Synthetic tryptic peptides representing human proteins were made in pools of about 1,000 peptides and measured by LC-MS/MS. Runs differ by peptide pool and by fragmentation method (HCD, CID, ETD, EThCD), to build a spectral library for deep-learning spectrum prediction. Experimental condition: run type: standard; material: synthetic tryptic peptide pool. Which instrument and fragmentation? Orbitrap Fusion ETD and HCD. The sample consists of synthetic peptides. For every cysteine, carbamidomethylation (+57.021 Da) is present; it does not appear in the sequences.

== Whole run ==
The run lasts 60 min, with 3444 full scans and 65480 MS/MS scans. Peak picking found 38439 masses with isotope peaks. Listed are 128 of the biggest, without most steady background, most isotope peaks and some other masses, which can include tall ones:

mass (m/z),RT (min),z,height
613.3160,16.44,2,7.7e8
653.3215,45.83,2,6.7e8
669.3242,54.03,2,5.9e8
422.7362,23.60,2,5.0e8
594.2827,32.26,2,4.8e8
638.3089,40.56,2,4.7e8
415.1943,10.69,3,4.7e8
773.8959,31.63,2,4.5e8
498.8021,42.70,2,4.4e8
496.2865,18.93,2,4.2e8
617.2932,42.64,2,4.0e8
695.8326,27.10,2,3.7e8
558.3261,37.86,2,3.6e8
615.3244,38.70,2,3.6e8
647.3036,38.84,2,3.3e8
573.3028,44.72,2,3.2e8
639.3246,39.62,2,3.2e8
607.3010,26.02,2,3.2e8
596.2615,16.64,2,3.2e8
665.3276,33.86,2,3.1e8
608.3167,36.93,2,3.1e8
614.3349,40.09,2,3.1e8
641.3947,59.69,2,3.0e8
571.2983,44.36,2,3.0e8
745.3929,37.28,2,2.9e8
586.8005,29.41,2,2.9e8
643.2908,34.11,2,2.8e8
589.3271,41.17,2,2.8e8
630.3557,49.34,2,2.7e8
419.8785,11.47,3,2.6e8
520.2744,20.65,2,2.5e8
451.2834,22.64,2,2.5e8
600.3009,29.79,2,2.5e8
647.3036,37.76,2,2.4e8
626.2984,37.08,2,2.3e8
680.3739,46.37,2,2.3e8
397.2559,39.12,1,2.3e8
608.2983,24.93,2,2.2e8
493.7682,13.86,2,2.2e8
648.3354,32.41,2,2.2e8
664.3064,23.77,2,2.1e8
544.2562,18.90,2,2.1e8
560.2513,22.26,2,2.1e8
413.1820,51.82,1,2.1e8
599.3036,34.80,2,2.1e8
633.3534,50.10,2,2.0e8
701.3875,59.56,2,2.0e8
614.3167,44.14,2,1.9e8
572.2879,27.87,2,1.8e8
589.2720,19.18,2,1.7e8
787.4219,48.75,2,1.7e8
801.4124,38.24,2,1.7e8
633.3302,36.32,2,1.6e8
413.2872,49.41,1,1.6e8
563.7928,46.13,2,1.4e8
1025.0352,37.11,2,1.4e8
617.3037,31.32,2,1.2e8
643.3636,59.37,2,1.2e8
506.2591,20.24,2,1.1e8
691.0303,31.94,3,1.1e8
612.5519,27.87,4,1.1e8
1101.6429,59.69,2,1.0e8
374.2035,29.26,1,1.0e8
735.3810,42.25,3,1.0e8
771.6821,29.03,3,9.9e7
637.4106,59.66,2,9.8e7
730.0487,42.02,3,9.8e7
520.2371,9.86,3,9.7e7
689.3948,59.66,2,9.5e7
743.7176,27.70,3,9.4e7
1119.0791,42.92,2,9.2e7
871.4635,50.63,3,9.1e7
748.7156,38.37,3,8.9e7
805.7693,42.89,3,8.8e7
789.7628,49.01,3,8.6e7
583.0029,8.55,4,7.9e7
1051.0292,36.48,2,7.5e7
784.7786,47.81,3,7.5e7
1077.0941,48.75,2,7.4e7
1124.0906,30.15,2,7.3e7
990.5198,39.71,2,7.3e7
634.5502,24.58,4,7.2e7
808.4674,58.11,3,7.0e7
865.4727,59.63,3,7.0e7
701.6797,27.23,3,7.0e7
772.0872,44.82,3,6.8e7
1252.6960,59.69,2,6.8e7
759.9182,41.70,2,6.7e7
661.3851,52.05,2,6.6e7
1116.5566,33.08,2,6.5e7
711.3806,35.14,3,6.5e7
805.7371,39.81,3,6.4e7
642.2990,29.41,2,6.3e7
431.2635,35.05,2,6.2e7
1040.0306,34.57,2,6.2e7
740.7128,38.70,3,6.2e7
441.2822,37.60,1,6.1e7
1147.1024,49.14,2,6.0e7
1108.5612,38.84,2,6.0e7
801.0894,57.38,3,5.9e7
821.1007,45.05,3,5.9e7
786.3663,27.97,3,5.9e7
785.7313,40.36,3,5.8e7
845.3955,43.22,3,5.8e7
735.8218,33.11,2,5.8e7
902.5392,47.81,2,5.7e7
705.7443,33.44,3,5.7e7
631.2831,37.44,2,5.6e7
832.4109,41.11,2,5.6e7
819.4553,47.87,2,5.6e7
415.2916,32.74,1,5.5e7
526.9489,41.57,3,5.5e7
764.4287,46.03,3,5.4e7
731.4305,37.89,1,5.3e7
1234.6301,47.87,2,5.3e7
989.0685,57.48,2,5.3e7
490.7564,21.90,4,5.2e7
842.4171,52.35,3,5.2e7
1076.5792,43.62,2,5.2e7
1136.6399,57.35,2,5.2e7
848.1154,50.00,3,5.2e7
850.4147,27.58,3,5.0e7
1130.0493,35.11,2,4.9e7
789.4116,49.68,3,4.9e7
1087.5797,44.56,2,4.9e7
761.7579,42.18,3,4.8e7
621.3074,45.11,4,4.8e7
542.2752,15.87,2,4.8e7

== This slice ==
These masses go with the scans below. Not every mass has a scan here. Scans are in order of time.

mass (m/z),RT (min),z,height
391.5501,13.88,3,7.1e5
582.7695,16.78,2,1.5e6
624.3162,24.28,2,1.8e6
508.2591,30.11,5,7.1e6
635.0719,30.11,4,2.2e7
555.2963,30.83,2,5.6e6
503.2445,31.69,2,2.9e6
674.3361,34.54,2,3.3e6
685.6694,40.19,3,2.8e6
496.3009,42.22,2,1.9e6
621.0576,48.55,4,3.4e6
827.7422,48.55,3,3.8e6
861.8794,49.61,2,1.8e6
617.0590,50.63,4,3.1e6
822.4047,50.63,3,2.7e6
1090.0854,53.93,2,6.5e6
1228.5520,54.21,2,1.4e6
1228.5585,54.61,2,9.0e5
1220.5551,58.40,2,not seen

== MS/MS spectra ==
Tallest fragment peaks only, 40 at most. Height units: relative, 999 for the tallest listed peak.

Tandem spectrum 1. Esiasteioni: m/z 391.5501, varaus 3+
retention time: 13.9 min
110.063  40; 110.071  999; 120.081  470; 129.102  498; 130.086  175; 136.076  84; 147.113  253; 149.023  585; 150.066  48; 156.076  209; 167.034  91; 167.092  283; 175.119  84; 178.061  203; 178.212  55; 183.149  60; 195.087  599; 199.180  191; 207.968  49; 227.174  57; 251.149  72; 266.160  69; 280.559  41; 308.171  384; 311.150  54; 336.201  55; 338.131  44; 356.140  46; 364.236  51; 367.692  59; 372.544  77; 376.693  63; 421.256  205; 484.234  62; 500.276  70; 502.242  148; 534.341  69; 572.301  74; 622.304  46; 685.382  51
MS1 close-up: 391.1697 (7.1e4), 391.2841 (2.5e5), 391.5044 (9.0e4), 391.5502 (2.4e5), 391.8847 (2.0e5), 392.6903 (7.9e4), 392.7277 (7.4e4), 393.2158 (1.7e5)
Possible sequences:
- GHIILHSMHK, likely
- GHLILHSMHK, long shot
Peak labels under the best match: H immonium at 110.071; y1-H2O at 129.102; y1-NH3 at 130.086; y1 at 147.113; a2 at 167.092; b2 at 195.087; int. II-CO at 199.180; int. II at 227.174; int. HI at 251.149; y2-H2O at 266.160; b3 at 308.171; y5-H2O++ at 311.150; b6++ at 336.201; int. HSM-H2O at 338.131; int. HSM at 356.140; int. HII at 364.236; y6-H2O++ at 367.692; y9+++ at 372.544; y6++ at 376.693; b4 at 421.256; y4-H2O at 484.234; y4 at 502.242; b5 at 534.341

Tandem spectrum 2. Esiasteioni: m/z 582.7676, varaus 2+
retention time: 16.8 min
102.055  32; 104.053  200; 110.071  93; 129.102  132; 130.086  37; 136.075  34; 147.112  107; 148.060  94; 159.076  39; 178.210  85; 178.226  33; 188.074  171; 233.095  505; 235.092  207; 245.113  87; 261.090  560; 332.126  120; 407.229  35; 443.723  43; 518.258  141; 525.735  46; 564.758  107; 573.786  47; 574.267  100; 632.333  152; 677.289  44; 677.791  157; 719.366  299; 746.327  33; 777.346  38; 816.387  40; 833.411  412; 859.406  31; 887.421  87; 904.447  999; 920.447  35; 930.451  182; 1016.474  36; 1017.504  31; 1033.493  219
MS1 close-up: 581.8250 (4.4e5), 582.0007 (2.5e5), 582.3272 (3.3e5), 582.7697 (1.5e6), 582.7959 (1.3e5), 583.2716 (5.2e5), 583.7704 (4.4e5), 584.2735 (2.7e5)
Possible sequences:
- MEANSGRLASE, near certain
Peak labels: E immonium at 102.055; M immonium at 104.053; y1 at 148.060; int. AS at 159.076; a2 at 233.095; y2 at 235.092; b2 at 261.090; b3 at 332.126; y9-H2O++ at 443.723; y6 at 632.333; y7 at 719.366; b7 at 746.327; y8-NH3 at 816.387; y8 at 833.411; b8 at 859.406; y9-NH3 at 887.421; y9 at 904.447; b9 at 930.451; y10-NH3 at 1016.474; y10 at 1033.493

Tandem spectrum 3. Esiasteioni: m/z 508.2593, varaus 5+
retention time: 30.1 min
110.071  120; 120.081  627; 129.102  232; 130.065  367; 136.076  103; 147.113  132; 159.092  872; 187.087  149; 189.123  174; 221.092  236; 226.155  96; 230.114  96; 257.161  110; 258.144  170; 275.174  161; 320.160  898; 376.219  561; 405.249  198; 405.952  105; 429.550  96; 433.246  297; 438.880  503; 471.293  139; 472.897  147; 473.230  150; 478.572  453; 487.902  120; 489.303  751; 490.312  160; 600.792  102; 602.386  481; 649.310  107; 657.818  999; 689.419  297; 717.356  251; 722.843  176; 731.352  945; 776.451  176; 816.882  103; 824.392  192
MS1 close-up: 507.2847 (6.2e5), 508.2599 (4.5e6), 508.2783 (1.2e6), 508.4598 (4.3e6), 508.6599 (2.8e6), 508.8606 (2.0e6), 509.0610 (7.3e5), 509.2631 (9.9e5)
Possible sequences:
- PKTHISNNHGNNFWNSSLLTQK, near certain
Peak labels: H immonium at 110.071; F immonium at 120.081; y1-H2O at 129.102; y1 at 147.113; W immonium at 159.092; b2 at 226.155; int. TQ at 230.114; y2-H2O at 257.161; y2-NH3 at 258.144; y2 at 275.174; y3 at 376.219; b12+++ at 438.880; y4-H2O at 471.293; b13+++ at 487.902; y4 at 489.303; y4 isotope at 490.312; b11++ at 600.792; y5 at 602.386; b12-NH3++ at 649.310; b12++ at 657.818; y6 at 689.419; y12-H2O++ at 717.356; b13-NH3++ at 722.843; b13++ at 731.352; y7 at 776.451; b14++ at 824.392

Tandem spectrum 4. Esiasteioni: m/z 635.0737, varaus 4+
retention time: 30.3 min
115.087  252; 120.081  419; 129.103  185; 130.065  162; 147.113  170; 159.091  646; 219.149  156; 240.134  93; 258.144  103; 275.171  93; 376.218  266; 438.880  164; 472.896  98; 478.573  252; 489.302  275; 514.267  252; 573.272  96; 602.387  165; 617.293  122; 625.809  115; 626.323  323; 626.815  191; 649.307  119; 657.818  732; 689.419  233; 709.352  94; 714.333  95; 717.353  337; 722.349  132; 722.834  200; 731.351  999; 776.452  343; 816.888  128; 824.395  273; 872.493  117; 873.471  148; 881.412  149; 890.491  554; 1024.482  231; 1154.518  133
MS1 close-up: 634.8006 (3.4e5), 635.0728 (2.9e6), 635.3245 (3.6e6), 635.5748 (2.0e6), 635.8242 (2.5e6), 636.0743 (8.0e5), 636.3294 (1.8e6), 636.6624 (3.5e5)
The same neutral mass as scan 3, in a different charge state and at about the same time. Shared peaks include scan 3's b14++, y1, y2, y3, y4, y5, y6 and y7.
Possible sequences:
- PKTHISNNHGNNFWNSSLLTQK, very likely
Peak labels: F immonium at 120.081; y1-H2O at 129.103; y1 at 147.113; W immonium at 159.091; y2-NH3 at 258.144; y2 at 275.171; y3 at 376.218; b12+++ at 438.880; y4 at 489.302; y5 at 602.387; b12-NH3++ at 649.307; b12++ at 657.818; y6 at 689.419; b13-H2O++ at 722.349; b13-NH3++ at 722.834; b13++ at 731.351; y7 at 776.452; b14++ at 824.395; y8-NH3 at 873.471; b15++ at 881.412; y8 at 890.491

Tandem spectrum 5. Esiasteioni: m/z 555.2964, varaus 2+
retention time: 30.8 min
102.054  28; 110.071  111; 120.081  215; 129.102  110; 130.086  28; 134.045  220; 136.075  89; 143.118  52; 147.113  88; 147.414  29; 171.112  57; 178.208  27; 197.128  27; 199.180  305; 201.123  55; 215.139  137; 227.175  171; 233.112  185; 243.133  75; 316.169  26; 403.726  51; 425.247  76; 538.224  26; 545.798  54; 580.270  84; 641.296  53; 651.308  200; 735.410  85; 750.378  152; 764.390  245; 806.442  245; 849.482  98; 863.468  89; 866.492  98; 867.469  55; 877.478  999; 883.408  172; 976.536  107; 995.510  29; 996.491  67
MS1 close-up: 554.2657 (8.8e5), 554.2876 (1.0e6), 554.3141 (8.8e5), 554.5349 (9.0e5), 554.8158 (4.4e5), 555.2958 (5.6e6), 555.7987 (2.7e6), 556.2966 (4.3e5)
Possible sequences:
- LLLEHEAAVD, near certain
Peak labels: E immonium at 102.054; H immonium at 110.071; y1 at 134.045; int. AV-CO at 143.118; int. AV at 171.112; a2 at 199.180; int. LE-CO at 215.139; b2 at 227.175; y2 at 233.112; int. LE at 243.133; b7++ at 403.726; y6 at 641.296; b6 at 735.410; b7 at 806.442; a8 at 849.482; b8 at 877.478; y8 at 883.408; b9 at 976.536; y9 at 996.491

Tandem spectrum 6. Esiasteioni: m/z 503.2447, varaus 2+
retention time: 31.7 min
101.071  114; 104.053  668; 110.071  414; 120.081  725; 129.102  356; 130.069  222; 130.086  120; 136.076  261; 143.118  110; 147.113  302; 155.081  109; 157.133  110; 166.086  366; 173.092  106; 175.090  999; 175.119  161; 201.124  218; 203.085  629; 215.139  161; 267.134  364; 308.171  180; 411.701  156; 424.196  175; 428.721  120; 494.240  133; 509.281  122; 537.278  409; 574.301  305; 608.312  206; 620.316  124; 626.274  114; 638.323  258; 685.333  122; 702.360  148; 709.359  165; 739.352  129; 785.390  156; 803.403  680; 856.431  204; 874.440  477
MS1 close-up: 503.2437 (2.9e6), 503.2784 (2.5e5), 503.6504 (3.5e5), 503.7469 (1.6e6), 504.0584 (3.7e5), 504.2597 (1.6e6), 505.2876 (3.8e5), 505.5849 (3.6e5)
Possible sequences:
- MATQGHLTF, near certain
Peak labels: Q immonium at 101.071; M immonium at 104.053; H immonium at 110.071; F immonium at 120.081; int. AT-H2O at 155.081; y1 at 166.086; int. AT at 173.092; a2 at 175.090; b2 at 203.085; int. LT at 215.139; y2 at 267.134; int. GHL at 308.171; b8-H2O++ at 411.701; int. TQGH at 424.196; y8-H2O++ at 428.721; precursor-H2O++ at 494.240; y5 at 574.301; b6 at 626.274; y6-NH3 at 685.333; y6 at 702.360; b7 at 739.352; y7-H2O at 785.390; y7 at 803.403; y8-H2O at 856.431; y8 at 874.440

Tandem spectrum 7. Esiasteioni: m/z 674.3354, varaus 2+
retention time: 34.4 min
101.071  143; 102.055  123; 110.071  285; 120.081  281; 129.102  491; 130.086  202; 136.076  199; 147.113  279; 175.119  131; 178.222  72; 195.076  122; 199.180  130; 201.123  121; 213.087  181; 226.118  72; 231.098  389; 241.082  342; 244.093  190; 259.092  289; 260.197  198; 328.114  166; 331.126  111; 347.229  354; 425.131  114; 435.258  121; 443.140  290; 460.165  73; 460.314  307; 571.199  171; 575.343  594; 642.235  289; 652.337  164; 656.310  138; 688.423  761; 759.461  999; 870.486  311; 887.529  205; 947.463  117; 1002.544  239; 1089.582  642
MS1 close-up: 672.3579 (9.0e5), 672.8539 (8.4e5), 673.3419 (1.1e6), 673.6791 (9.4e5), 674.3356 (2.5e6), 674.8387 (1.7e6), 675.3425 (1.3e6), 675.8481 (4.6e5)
Possible sequences:
- EESDQALDLSLK, near certain
Peak labels: Q immonium at 101.071; a1 at 102.055; y1-H2O at 129.102; y1-NH3 at 130.086; y1 at 147.113; int. LS at 201.123; a2 at 231.098; b2-H2O at 241.082; int. DQ at 244.093; b2 at 259.092; y2 at 260.197; b3-H2O at 328.114; int. SDQ at 331.126; y3 at 347.229; y8-H2O++ at 435.258; b4-H2O at 443.140; int. ESDQ at 460.165; y4 at 460.314; b5-H2O at 571.199; y5 at 575.343; b6-H2O at 642.235; y6 at 688.423; y7 at 759.461; y8-NH3 at 870.486; y8 at 887.529; y9 at 1002.544; y10 at 1089.582

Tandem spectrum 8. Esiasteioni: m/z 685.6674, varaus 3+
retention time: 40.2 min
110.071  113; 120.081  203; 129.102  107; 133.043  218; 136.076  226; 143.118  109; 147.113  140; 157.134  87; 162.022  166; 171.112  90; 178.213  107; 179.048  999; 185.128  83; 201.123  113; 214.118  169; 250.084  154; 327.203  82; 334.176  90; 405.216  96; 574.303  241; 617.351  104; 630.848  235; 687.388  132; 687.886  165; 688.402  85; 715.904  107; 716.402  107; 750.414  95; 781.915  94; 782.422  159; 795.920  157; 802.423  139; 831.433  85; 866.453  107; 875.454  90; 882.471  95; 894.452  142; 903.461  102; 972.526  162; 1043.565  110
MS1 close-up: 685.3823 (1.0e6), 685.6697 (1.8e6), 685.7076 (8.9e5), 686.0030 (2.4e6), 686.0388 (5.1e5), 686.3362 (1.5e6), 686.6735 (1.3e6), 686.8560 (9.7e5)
Possible sequences:
- AVYAVAHGLHQLLGCASGAC, near certain
Peak labels: H immonium at 110.071; C(cam) immonium at 133.043; Y immonium at 136.076; a2 at 143.118; b2 at 171.112; y1 at 179.048; y2 at 250.084; b3 at 334.176; b4 at 405.216; b11++ at 574.303; b12++ at 630.848; b13++ at 687.388; b13++ isotope at 687.886; b14++ at 715.904; b14++ isotope at 716.402; b15++ at 795.920; b16++ at 831.433; b9 at 882.471; b18-H2O++ at 894.452; b18++ at 903.461

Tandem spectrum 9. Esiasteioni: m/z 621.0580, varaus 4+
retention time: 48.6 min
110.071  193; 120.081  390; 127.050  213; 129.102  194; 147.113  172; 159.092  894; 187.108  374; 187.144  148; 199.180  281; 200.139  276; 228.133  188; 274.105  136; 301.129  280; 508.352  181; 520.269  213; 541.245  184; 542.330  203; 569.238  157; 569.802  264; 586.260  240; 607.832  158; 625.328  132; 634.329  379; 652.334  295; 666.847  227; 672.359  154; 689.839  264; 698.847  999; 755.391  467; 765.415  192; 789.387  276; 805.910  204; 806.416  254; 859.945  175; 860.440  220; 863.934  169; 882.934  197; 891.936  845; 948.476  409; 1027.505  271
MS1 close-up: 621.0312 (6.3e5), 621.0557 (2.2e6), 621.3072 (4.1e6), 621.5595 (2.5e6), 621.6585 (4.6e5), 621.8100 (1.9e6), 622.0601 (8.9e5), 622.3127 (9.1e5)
Possible sequences:
- GDWNLLGDTLEEVHIHSTM[Oxidation]IGK, near certain
Peak labels: H immonium at 110.071; y1-H2O at 129.102; y1 at 147.113; W immonium at 159.092; y2-NH3 at 187.108; int. NL-CO at 200.139; int. NL at 228.133; int. GDT at 274.105; int. WN at 301.129; y9++ at 520.269; b5-NH3 at 569.238; y10++ at 569.802; b5 at 586.260; y11-H2O++ at 625.328; y11++ at 634.329; y6 at 652.334; y12-CH4SO++ at 666.847; y12-H2O++ at 689.839; y12++ at 698.847; y13++ at 755.391; y7 at 789.387; y14++ at 805.910; y14++ isotope at 806.416; y16-CH4SO++ at 859.945; y16-CH4SO++ isotope at 860.440; y16-H2O++ at 882.934; y16++ at 891.936; y17++ at 948.476

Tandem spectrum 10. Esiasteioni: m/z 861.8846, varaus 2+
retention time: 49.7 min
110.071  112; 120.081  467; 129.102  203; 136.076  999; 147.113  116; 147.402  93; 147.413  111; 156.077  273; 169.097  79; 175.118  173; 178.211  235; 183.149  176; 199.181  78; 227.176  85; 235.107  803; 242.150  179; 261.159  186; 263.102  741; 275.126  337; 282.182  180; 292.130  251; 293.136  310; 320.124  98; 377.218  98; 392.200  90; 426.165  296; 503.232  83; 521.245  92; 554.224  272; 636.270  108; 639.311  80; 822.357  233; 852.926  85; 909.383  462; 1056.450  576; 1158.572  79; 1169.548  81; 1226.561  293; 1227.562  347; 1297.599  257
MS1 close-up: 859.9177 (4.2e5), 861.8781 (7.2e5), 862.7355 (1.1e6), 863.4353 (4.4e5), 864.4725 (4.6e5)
Possible sequences:
- DFYAGLFSWDEVHH, near certain
Peak labels: H immonium at 110.071; F immonium at 120.081; Y immonium at 136.076; y1 at 156.077; a2 at 235.107; int. AGL at 242.150; int. LF at 261.159; b2 at 263.102; y2-H2O at 275.126; int. YAG at 292.130; y2 at 293.136; y3 at 392.200; b3 at 426.165; y4-H2O at 503.232; y4 at 521.245; b5 at 554.224; y5 at 636.270; y6 at 822.357; y7 at 909.383; y8 at 1056.450; y9 at 1169.548; y10 at 1226.561; y10 isotope at 1227.562; y11 at 1297.599

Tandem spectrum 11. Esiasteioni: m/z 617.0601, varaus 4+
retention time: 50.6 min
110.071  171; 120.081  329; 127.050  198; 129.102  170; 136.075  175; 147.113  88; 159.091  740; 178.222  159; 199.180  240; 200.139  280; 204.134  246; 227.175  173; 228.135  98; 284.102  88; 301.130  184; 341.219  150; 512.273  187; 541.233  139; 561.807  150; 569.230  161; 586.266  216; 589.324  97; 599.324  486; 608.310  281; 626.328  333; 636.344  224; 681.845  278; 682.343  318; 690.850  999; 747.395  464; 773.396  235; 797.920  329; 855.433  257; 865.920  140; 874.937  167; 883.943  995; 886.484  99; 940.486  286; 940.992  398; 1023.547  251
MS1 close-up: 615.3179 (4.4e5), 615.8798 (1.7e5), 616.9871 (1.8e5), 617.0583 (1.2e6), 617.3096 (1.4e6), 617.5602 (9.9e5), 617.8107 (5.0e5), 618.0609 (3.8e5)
Compared with scan 9, this peptide measures about 15.99 Da lighter. Recurring here: scan 9's b5 and y1. Shifted by that mass, divided by the ion's charge: that scan's y6 to 636.344, y7 to 773.396, y9++ to 512.273, y10++ to 561.807, y11++ to 626.328.
Possible sequences:
- GDWNLLGDTLEEVHIHSTMIGK, near certain
Peak labels: H immonium at 110.071; y1-H2O at 129.102; y1 at 147.113; W immonium at 159.091; int. LL-CO at 199.180; int. NL-CO at 200.139; y2 at 204.134; int. LL at 227.175; int. NL at 228.135; int. WN at 301.130; int. NLL at 341.219; y9++ at 512.273; y10++ at 561.807; b5-NH3 at 569.230; b5 at 586.266; y11++ at 626.328; y6 at 636.344; y12-H2O++ at 681.845; y12-H2O++ isotope at 682.343; y12++ at 690.850; y13++ at 747.395; y7 at 773.396; y14++ at 797.920; y15++ at 855.433; y16-H2O++ at 874.937; y16++ at 883.943; y8 at 886.484; y17++ at 940.486; y17++ isotope at 940.992; y9 at 1023.547

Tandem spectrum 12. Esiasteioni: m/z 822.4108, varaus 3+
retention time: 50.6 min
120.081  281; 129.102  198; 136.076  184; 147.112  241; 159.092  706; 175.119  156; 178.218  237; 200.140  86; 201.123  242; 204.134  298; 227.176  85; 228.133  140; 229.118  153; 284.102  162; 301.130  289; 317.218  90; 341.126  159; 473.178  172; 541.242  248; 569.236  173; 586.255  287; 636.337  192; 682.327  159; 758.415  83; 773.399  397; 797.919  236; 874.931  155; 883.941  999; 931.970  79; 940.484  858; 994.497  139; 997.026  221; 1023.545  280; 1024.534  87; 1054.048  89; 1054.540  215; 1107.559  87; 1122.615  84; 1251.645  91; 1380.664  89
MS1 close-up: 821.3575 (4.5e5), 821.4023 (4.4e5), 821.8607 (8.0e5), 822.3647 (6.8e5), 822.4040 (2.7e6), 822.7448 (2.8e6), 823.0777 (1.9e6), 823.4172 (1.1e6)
Same neutral mass as scan 11, at another charge and at about the same time. The peaks in common include that scan's y1, y2, y6, y7, y9, y14++, y16++ and y17++.
Possible sequences:
- GDWNLLGDTLEEVHIHSTMIGK, near certain
Peak labels: y1-H2O at 129.102; y1 at 147.112; W immonium at 159.092; int. NL-CO at 200.140; int. EV-CO at 201.123; y2 at 204.134; int. LL at 227.176; int. NL at 228.133; int. EV at 229.118; int. WN at 301.130; y3 at 317.218; b3-H2O at 341.126; b4 at 473.178; b5-NH3 at 569.236; b5 at 586.255; y6 at 636.337; b6-NH3 at 682.327; y7 at 773.399; y14++ at 797.919; y16-H2O++ at 874.931; y16++ at 883.941; y17-NH3++ at 931.970; y17++ at 940.484; y18++ at 997.026; y9 at 1023.545; y9 isotope at 1024.534; y19++ at 1054.048; y19++ isotope at 1054.540; y10 at 1122.615; y11 at 1251.645

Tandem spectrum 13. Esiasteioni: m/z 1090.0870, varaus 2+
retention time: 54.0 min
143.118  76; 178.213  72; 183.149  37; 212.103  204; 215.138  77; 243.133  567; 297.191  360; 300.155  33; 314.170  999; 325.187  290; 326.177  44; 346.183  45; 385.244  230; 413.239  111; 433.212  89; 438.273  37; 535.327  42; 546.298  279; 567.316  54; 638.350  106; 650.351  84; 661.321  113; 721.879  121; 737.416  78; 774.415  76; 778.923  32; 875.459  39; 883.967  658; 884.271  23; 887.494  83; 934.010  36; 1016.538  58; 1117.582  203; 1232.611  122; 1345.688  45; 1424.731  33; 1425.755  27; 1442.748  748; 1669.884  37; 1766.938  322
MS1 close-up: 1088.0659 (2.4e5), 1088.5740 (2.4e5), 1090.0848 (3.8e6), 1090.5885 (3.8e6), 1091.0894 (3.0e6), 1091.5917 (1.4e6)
Possible sequences:
- LEAVPGGLPLDTELLDLSGNR, near certain
Peak labels: int. PGG at 212.103; a2 at 215.138; b2 at 243.133; int. EAV at 300.155; b3 at 314.170; int. AVPG at 325.187; y3 at 346.183; a4 at 385.244; b4 at 413.239; y4 at 433.212; int. PGGLPL at 535.327; y5 at 546.298; b6 at 567.316; y6 at 661.321; y13++ at 721.879; b8 at 737.416; y7 at 774.415; y17-NH3++ at 875.459; y17++ at 883.967; y8 at 887.494; y9 at 1016.538; y10 at 1117.582; y11 at 1232.611; y12 at 1345.688; y13-H2O at 1424.731; y13-H2O isotope at 1425.755; y13 at 1442.748; y16 at 1669.884; y17 at 1766.938

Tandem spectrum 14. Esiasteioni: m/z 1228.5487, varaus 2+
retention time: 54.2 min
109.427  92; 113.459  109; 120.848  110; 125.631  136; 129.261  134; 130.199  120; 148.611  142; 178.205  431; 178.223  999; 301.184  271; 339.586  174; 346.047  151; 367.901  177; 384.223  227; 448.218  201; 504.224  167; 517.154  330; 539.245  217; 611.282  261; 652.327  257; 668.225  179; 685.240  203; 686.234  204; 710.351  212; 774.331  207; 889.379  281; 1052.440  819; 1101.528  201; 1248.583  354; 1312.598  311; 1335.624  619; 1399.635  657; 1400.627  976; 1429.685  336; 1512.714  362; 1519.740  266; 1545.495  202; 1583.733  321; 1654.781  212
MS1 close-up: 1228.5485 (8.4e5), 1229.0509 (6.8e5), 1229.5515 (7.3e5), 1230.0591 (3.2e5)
Possible sequences:
- VNGDDDSVAALSFLYDYYM[Oxidation]GPK, near certain
Peak labels: y3 at 301.184; y4-CH4SO at 384.223; y4 at 448.218; int. FLYD at 539.245; y5 at 611.282; b7-H2O at 685.240; b7-NH3 at 686.234; y6-CH4SO at 710.351; y6 at 774.331; y7 at 889.379; y8 at 1052.440; y9-CH4SO at 1101.528; y10-CH4SO at 1248.583; y10 at 1312.598; y11-CH4SO at 1335.624; y11 at 1399.635; y11 isotope at 1400.627; y12 at 1512.714; y13-CH4SO at 1519.740; y13 at 1583.733; y14 at 1654.781

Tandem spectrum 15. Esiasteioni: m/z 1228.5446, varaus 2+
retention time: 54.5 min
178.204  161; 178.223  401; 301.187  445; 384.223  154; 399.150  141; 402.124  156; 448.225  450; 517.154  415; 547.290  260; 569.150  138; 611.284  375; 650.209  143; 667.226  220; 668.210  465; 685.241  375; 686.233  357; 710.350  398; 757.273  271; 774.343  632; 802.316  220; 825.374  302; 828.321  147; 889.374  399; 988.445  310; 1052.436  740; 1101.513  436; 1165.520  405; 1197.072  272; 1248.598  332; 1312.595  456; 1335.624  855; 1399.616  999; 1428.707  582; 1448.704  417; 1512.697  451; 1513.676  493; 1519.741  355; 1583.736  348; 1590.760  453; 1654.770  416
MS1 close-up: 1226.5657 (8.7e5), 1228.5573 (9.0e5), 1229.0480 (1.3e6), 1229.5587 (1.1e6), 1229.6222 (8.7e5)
Same precursor as scan 14 and at about the same time. Recurring here: scan 14's y6, y7, y8, y10, y11, y12, y13 and y14.
Possible sequences:
- VNGDDDSVAALSFLYDYYM[Oxidation]GPK, very likely
Peak labels: y3 at 301.187; y4-CH4SO at 384.223; int. NGDD at 402.124; y4 at 448.225; y5-CH4SO at 547.290; y5 at 611.284; b7-H2O at 685.241; b7-NH3 at 686.233; y6-CH4SO at 710.350; y6 at 774.343; b8 at 802.316; y7-CH4SO at 825.374; y7 at 889.374; y8-CH4SO at 988.445; y8 at 1052.436; y9-CH4SO at 1101.513; y9 at 1165.520; y10-CH4SO at 1248.598; y10 at 1312.595; y11-CH4SO at 1335.624; y11 at 1399.616; y12-CH4SO at 1448.704; y12 at 1512.697; y12 isotope at 1513.676; y13-CH4SO at 1519.741; y13 at 1583.736; y14-CH4SO at 1590.760; y14 at 1654.770

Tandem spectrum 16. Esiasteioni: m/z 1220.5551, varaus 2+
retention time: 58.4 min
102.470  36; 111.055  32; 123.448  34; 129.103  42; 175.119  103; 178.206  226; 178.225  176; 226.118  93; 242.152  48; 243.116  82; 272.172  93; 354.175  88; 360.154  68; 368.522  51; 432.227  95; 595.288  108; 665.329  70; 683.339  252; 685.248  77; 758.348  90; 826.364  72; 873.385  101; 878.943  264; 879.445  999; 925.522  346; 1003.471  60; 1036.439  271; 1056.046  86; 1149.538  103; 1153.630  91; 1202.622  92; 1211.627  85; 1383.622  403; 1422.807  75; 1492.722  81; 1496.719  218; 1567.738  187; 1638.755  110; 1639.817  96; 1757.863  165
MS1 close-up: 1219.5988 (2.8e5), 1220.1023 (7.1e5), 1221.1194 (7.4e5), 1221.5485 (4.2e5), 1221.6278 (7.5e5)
Relative to scan 15, this peptide measures about 15.98 Da lighter. Shifted by that mass: that scan's y6 to 758.348, y8 to 1036.439, y9 to 1149.538, y11 to 1383.622, y12 to 1496.719.
Possible sequences:
- VNGDDDSVAALSFLYDYYMGPK, very likely
Peak labels: y1-H2O at 129.103; int. VAA at 242.152; y4 at 432.227; y5 at 595.288; b7-H2O at 685.248; y6 at 758.348; b9 at 873.385; y8 at 1036.439; y9 at 1149.538; y11 at 1383.622; y12 at 1496.719; b15 at 1567.738; y14 at 1638.755

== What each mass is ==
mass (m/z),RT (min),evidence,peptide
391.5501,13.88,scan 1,GHIILHSMHK (I or L uncertain)
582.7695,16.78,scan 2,MEANSGRLASE
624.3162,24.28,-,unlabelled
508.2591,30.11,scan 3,PKTHISNNHGNNFWNSSLLTQK
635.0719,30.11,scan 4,PKTHISNNHGNNFWNSSLLTQK
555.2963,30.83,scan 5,LLLEHEAAVD
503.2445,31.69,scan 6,MATQGHLTF
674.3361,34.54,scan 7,EESDQALDLSLK
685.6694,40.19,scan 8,AVYAVAHGLHQLLGCASGAC
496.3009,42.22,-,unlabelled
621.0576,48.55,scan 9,GDWNLLGDTLEEVHIHSTM[Oxidation]IGK
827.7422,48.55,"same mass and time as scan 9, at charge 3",GDWNLLGDTLEEVHIHSTM[Oxidation]IGK
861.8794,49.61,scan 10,DFYAGLFSWDEVHH
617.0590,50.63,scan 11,GDWNLLGDTLEEVHIHSTMIGK
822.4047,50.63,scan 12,GDWNLLGDTLEEVHIHSTMIGK
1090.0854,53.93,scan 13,LEAVPGGLPLDTELLDLSGNR
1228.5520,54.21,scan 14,VNGDDDSVAALSFLYDYYM[Oxidation]GPK
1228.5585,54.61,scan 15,VNGDDDSVAALSFLYDYYM[Oxidation]GPK
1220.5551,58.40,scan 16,VNGDDDSVAALSFLYDYYMGPK